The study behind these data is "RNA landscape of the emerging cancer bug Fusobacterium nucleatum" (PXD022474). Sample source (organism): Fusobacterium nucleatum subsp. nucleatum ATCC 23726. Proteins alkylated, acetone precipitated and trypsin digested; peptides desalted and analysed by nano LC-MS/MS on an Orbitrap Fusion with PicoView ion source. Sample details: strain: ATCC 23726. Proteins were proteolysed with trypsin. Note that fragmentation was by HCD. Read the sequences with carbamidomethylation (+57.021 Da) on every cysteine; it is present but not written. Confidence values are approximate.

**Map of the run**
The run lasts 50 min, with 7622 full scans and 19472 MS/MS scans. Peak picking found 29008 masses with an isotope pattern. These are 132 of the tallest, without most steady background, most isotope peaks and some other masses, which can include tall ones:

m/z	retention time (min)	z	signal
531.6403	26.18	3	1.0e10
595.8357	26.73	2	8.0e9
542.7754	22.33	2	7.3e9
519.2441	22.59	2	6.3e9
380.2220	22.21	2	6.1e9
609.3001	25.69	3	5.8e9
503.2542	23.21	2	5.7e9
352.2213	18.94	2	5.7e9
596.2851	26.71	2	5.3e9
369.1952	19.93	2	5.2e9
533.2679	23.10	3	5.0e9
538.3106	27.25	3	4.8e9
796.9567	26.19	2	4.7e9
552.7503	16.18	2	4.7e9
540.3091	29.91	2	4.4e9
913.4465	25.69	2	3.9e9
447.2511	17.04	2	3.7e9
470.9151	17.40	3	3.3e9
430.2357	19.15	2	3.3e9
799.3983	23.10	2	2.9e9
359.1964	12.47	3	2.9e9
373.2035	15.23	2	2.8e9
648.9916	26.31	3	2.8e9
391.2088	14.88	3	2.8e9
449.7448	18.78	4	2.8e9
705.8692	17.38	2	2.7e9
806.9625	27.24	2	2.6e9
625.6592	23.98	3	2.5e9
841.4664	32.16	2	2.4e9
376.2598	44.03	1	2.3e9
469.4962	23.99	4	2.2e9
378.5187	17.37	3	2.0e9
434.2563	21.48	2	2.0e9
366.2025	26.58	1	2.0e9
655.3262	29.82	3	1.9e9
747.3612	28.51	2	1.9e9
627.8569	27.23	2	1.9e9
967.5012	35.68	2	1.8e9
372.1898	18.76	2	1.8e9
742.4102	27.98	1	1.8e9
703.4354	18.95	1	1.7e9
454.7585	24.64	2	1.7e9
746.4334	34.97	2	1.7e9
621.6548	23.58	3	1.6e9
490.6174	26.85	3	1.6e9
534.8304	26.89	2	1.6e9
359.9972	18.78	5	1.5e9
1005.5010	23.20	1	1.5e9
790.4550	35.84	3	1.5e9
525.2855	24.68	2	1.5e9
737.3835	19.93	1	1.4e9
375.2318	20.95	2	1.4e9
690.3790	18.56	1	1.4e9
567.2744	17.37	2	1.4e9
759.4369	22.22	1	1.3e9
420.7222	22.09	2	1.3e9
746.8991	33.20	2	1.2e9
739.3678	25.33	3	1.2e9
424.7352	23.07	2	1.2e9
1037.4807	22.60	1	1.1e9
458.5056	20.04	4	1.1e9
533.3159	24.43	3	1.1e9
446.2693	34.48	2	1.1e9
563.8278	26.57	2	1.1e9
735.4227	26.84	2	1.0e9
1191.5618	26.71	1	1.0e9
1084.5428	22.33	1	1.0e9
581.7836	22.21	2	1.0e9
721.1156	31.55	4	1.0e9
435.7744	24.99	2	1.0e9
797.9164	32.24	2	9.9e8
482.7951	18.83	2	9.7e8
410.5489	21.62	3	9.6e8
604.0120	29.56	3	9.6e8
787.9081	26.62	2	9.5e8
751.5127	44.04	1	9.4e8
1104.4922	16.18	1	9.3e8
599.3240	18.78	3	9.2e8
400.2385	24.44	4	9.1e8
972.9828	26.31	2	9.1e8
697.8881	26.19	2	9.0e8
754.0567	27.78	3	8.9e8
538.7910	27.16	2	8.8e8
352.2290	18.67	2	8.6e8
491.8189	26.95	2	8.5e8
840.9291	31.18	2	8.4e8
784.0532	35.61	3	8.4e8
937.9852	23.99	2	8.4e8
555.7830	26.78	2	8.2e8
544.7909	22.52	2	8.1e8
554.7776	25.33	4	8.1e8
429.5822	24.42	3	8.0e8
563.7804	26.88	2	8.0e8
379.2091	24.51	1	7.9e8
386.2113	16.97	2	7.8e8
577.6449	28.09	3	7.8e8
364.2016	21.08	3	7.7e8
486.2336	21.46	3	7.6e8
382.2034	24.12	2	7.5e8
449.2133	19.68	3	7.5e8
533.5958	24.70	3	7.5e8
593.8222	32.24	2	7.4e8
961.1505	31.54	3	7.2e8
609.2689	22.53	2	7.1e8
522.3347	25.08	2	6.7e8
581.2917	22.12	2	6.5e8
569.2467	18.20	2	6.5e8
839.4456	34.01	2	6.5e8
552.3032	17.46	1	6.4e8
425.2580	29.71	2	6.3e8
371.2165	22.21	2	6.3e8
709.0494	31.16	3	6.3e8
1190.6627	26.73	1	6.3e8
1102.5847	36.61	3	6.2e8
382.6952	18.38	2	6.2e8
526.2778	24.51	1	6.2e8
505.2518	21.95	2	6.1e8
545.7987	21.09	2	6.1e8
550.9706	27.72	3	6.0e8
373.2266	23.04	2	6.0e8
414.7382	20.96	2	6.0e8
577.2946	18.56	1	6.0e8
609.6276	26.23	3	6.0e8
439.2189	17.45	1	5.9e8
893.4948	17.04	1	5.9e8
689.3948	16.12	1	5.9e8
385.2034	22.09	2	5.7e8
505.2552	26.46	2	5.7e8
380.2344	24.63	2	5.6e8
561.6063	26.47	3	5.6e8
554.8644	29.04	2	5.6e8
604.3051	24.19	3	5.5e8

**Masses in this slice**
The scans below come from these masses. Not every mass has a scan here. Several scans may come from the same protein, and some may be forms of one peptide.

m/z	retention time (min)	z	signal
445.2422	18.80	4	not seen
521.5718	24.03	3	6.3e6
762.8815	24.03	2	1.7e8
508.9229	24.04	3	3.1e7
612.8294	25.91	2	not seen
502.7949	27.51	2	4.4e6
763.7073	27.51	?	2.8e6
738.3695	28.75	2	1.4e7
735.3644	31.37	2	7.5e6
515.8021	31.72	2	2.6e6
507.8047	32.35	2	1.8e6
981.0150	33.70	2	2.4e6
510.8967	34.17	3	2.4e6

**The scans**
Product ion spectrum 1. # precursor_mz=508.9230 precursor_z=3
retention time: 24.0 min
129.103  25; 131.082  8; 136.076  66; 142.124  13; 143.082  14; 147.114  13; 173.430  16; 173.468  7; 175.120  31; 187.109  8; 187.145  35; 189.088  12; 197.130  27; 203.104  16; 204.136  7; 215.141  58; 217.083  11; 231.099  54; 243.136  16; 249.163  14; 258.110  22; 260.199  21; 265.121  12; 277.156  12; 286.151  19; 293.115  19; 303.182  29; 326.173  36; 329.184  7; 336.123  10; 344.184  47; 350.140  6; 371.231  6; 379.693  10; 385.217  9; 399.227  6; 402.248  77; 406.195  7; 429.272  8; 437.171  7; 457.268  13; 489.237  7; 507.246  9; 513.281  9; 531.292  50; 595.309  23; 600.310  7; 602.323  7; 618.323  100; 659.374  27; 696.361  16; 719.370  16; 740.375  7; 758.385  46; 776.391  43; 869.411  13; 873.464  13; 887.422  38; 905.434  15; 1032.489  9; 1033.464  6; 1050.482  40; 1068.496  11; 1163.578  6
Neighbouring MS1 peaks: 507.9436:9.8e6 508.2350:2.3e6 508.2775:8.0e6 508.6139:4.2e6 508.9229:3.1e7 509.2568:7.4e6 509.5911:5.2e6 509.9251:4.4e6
Peak assignments:
mz,ion
175.120,y1
303.182,y2
402.248,y3
531.292,y4
618.323,y5
719.370,y6
776.391,y7
905.434,y8
1068.496,y9
215.141,b2
344.184,b3
457.268,b4
286.151,y2-NH3
385.217,y3-NH3
513.281,y4-H2O
600.310,y5-H2O
758.385,y7-H2O
379.693,y7-H2O++
887.422,y8-H2O
1050.482,y9-H2O
1163.578,y10-H2O
197.130,b2-H2O
326.173,b3-H2O
602.323,b5-H2O
187.145,a2
429.272,a4
189.088,TS internal
203.104,TE-CO internal
217.083,SE internal
231.099,TE internal
243.136,EI internal
249.163,IY-CO internal
265.121,YE-CO internal
277.156,IY internal
293.115,YE internal
507.246,TEIY internal
136.076,Imm-Y
ID: ITEIYEGTSEVQR (99%)

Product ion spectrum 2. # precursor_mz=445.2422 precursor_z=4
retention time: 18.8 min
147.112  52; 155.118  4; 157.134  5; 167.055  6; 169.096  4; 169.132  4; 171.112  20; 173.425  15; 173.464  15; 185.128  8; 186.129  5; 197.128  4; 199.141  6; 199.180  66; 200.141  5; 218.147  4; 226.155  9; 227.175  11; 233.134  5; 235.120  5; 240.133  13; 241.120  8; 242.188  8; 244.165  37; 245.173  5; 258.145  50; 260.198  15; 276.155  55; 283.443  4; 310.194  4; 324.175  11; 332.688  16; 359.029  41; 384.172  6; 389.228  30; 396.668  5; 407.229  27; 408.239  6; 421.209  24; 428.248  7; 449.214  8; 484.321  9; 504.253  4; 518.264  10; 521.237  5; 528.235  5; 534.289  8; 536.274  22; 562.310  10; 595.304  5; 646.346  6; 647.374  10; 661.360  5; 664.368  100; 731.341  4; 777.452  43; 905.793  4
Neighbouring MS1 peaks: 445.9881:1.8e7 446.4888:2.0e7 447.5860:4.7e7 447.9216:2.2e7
Peak assignments:
mz,ion
147.112,y1
276.155,y2
536.274,y4
664.368,y5
332.688,y5++
777.452,y6
389.228,y6++
258.145,y2-H2O
518.264,y4-H2O
324.175,y5-NH3++
199.180,LL-CO internal
227.175,LL internal
ID: LVEEECKLLKLM[Oxidation]EK (90%)

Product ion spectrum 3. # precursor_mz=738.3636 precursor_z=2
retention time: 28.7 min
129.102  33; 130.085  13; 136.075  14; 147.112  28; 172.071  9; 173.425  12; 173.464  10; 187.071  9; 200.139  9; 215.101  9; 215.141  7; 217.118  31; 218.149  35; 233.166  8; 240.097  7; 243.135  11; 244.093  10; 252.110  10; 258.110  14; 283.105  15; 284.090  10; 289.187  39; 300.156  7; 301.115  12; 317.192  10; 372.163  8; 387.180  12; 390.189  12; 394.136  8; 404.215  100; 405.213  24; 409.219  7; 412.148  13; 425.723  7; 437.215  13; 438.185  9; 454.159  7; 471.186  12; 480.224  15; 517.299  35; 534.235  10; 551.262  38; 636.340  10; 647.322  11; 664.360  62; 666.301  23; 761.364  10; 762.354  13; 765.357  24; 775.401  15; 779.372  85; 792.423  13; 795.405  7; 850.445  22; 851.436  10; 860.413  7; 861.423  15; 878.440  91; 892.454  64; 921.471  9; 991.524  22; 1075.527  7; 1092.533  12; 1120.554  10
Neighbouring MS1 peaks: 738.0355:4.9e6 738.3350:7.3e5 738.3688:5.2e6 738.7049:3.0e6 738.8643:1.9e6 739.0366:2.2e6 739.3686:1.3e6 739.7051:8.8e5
Peak assignments: no assignments
ID: no confident match

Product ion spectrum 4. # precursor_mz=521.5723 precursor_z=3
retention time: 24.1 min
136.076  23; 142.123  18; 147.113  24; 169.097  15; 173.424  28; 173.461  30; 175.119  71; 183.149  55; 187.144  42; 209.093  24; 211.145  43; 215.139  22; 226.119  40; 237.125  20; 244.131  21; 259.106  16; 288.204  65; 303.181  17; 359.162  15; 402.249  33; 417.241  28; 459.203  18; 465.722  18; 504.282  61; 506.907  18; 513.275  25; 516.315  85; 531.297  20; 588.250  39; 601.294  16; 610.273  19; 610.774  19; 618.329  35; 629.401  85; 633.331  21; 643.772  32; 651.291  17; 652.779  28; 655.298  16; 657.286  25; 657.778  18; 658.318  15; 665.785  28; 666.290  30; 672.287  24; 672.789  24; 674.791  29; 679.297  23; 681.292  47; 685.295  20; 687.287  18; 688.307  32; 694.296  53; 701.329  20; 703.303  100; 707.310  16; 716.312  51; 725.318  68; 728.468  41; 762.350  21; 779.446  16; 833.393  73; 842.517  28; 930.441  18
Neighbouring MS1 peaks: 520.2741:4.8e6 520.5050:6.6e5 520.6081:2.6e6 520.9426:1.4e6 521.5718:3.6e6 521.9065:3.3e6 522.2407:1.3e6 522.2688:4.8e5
Compared with scan 1, this peptide measures about 37.95 Da heavier. The peaks in common include scan 1's b2, y1, y2, y3, y4 and y5.
Peak assignments:
mz,ion
175.119,y1
303.181,y2
402.249,y3
531.297,y4
618.329,y5
610.273,y10++
674.791,y11++
725.318,y12++
215.139,b2
513.275,y4-H2O
601.294,y5-NH3
665.785,y11-H2O++
666.290,y11-NH3++
716.312,y12-H2O++
187.144,a2
136.076,Imm-Y
610.774,y10++ M+1
ID: ITEIYEGTSEVQR, carrying a calcium ion in place of two protons (+37.947 Da) at an undetermined site (90%)

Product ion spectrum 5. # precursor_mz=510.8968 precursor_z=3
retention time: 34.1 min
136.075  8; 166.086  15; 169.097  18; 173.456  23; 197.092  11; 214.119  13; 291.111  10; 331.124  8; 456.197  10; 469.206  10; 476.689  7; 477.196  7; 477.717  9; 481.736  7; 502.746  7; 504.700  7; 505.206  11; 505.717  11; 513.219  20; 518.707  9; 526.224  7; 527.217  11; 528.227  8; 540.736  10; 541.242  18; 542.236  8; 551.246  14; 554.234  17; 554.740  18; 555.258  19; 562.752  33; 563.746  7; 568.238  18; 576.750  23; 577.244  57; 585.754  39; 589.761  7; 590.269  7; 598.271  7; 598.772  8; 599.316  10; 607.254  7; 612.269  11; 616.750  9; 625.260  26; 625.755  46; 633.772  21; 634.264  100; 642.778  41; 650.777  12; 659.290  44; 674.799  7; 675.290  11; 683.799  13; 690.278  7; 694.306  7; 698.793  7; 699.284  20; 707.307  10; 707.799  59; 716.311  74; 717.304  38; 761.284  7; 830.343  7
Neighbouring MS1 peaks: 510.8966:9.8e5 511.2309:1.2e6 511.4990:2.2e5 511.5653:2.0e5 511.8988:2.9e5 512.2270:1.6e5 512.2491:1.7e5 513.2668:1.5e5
Peak assignments: no assignments
ID: no peptide assigned

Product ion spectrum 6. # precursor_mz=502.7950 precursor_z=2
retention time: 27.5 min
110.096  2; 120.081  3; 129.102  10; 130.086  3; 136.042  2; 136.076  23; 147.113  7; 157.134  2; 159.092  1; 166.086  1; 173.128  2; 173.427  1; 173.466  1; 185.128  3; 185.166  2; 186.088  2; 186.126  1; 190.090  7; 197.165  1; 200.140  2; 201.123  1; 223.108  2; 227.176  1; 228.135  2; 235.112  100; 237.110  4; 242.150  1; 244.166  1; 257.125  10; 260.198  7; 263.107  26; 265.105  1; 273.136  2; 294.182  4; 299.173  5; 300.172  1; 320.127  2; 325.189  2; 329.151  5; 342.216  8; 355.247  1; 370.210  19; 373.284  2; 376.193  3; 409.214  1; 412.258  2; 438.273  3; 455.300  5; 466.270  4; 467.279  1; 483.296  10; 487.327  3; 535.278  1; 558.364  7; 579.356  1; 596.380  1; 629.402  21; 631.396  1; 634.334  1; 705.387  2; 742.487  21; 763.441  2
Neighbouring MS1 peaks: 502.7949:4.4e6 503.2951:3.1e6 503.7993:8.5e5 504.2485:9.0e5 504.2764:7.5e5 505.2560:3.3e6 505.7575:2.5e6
Peak assignments:
mz,ion
147.113,y1
260.198,y2
373.284,y3
487.327,y4
244.166,y4++
558.364,y5
629.402,y6
742.487,y7
263.107,b2
376.193,b3
129.102,y1-H2O
130.086,y1-NH3
136.042,a1
235.112,a2
157.134,IA-CO internal
185.128,IA internal
186.088,AN internal
200.140,NI-CO internal
227.176,II internal
228.135,NI internal
257.125,AAN internal
299.173,ANI internal
370.210,IAAN internal
412.258,ANII internal
ID: M[Dioxidation]VIAANIIK (85%)

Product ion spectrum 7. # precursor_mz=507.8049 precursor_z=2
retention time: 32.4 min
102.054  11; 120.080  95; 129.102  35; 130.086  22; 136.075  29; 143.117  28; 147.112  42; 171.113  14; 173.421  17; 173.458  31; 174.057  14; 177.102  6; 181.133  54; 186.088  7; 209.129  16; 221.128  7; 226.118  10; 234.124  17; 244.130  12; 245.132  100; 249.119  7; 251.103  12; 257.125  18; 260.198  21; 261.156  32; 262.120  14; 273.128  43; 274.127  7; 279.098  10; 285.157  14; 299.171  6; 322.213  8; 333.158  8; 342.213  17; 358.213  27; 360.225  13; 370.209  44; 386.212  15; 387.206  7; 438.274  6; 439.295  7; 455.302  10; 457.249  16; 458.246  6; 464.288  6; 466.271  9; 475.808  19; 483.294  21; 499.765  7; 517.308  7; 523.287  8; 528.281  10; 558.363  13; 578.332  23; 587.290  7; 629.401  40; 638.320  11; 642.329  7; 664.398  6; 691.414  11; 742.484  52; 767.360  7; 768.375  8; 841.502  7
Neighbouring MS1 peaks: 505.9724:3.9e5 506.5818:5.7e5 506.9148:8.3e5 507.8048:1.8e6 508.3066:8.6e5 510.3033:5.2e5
Compared with scan 6, this peptide measures about 10.02 Da heavier. Shared peaks include scan 6's y1, y2, y5, y6 and y7. Shifted by that mass: scan 6's b2 to 273.128, b3 to 386.212.
Peak assignments:
mz,ion
147.112,y1
260.198,y2
558.363,y5
629.401,y6
742.484,y7
174.057,b1
273.128,b2
386.212,b3
457.249,b4
528.281,b5
642.329,b6
129.102,y1-H2O
130.086,y1-NH3
209.129,b2-CH4SO
322.213,b3-CH4SO
464.288,b5-CH4SO
578.332,b6-CH4SO
691.414,b7-CH4SO
245.132,a2
358.213,a3
475.808,prec-CH4SO++
257.125,AAN internal
299.171,ANI internal
370.209,IAAN internal
ID: [Delta:H(2)C(2)]-M[Oxidation]VIAANIIK (90%)

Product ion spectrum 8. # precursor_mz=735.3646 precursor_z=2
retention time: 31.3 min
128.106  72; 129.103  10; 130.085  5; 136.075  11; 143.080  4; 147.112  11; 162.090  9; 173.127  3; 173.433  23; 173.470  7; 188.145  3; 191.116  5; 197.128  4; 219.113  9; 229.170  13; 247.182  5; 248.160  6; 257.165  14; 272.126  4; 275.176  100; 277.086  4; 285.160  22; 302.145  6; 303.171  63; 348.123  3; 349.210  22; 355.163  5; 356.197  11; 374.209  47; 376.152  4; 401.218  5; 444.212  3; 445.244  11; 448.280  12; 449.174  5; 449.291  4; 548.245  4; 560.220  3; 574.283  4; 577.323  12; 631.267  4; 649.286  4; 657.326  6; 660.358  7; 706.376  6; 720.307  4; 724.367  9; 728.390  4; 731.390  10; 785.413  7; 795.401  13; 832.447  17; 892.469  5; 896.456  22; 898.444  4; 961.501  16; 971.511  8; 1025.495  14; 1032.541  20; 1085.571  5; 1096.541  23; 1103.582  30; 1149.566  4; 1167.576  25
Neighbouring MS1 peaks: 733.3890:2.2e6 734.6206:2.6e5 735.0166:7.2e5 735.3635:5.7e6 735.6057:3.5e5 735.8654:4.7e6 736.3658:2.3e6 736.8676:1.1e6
Peak assignments:
mz,ion
147.112,y1
248.160,y2
349.210,y3
448.280,y4
577.323,y5
724.367,y6
795.401,y7
896.456,y8
1025.495,y9
1096.541,y10
1167.576,y11
303.171,b2
374.209,b3
445.244,b4
574.283,b5
129.103,y1-H2O
130.085,y1-NH3
660.358,y6-CH4SO
832.447,y8-CH4SO
1149.566,y11-H2O
285.160,b2-H2O
356.197,b3-H2O
657.326,b6-H2O
128.106,a1
275.176,a2
219.113,FA internal
272.126,AAE internal
277.086,M[Oxidation]E internal
348.123,AM[Oxidation]E internal
449.174,ETAM[Oxidation] internal
ID: [Acetyl]-LFAAETAM[Oxidation]EVTTK (80%)

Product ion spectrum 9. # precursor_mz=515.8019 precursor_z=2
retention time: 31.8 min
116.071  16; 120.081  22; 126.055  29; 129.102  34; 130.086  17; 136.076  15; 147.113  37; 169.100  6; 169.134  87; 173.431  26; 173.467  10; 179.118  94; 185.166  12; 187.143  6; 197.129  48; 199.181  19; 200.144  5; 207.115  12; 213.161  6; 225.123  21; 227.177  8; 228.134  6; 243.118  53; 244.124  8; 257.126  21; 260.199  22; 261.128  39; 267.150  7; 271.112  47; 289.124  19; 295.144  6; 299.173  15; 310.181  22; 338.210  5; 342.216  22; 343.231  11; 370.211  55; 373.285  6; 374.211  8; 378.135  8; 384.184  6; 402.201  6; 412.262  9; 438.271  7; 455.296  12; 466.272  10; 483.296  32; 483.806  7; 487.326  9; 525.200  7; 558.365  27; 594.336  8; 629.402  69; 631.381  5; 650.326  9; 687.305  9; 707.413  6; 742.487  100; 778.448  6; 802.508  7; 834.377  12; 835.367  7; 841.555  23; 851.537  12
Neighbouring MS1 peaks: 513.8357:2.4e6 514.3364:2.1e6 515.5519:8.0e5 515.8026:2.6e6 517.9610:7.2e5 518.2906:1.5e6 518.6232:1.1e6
Relative to scan 7, the neutral mass is about 15.99 Da heavier. Recurring here: scan 7's y1, y2, y5, y6 and y7. Moved by the same mass: that scan's b2 to 289.124.
Peak assignments:
mz,ion
147.113,y1
260.199,y2
373.285,y3
487.326,y4
558.365,y5
629.402,y6
742.487,y7
841.555,y8
289.124,b2
129.102,y1-H2O
130.086,y1-NH3
225.123,b2-CH4SO
271.112,b2-H2O
338.210,b3-CH4SO
707.413,b7-CH4SO
261.128,a2
374.211,a3
483.806,prec-CH4SO++
257.126,AAN internal
299.173,ANI internal
370.211,IAAN internal
ID: [Acetyl]-M[Oxidation]VIAANIIK (90%)

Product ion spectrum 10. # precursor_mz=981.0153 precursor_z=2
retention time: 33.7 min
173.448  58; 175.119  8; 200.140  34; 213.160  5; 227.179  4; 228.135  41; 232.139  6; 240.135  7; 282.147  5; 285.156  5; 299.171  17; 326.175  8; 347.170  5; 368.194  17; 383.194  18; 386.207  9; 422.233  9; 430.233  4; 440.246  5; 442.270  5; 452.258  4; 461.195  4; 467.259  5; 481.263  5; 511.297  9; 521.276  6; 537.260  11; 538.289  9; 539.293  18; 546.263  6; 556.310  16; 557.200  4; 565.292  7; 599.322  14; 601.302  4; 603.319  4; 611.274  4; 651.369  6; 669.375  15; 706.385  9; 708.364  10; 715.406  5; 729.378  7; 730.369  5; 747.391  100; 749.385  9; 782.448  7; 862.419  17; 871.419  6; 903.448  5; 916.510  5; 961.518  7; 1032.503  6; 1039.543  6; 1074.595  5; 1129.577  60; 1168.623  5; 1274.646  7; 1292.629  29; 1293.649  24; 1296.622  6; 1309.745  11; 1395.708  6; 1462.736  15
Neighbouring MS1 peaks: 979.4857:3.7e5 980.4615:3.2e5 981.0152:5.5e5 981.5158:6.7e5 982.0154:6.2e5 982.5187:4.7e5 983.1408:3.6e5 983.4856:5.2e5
Peak assignments:
mz,ion
537.260,y5
747.391,y7
862.419,y8
1129.577,y11
565.292,y11++
1292.629,y12
1462.736,y14
228.135,b2
299.171,b3
386.207,b4
556.310,b6
729.378,y7-H2O
730.369,y7-NH3
1274.646,y12-H2O
282.147,b3-NH3
368.194,b4-H2O
539.293,b6-NH3
200.140,a2
326.175,DPL internal
383.194,PAVD internal
ID: NIASLGIYPAVDPLDSTSK (99%)

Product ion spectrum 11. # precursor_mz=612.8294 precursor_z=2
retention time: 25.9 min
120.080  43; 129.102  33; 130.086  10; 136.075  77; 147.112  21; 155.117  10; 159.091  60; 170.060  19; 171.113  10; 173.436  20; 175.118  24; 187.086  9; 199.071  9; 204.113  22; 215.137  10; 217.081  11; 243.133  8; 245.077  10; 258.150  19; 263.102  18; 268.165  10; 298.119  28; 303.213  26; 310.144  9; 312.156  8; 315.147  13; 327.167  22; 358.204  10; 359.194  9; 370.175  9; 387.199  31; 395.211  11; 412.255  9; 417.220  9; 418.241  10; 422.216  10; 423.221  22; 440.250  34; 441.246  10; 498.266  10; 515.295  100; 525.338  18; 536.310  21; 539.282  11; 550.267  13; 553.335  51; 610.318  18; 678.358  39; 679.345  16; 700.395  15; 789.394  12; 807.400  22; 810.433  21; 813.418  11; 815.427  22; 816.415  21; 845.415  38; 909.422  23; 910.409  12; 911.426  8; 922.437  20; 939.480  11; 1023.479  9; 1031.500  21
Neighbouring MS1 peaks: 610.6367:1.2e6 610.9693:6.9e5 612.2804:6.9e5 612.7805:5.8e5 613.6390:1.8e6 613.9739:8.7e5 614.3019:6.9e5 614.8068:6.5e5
Peak assignments:
mz,ion
147.112,y1
539.282,y4
610.318,y5
810.433,y7
939.480,y8
129.102,y1-H2O
130.086,y1-NH3
358.204,y3-H2O
359.194,y3-NH3
268.165,b3-H2O
136.075,Imm-Y
ID: ATLESIAYQTK (85%)

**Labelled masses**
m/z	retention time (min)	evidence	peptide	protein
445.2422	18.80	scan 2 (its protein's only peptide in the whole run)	LVEEECKLLKLM[Oxidation]EK	UDP-glucose 4-epimerase (A0A2N6THB5) (rests on one peptide)
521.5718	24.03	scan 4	ITEIYEGTSEVQR with a calcium ion in place of two protons (+37.947 Da) (unlocalised)	bcd2
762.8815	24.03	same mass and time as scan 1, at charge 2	ITEIYEGTSEVQR	bcd2
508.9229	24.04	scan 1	ITEIYEGTSEVQR	bcd2
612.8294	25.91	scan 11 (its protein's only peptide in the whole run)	ATLESIAYQTK	glpK (rests on one peptide)
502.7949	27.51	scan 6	M[Dioxidation]VIAANIIK	bcd2
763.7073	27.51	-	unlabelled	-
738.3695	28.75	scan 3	unlabelled	-
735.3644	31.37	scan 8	[Acetyl]-LFAAETAM[Oxidation]EVTTK (uncertain)	bcd2, if the peptide is right
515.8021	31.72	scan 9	[Acetyl]-M[Oxidation]VIAANIIK	bcd2
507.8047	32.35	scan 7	[Delta:H(2)C(2)]-M[Oxidation]VIAANIIK	bcd2
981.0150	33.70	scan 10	NIASLGIYPAVDPLDSTSK	atpD
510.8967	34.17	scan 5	unlabelled	-

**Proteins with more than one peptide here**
- Scans 1, 4, 6, 7 and 9: 2 peptides of Acyl-CoA dehydrogenase, C-terminal domain protein (bcd2, D5RDU9). These scans cover residues 360-381 of its 381 residues. Scan 8 may belong here too.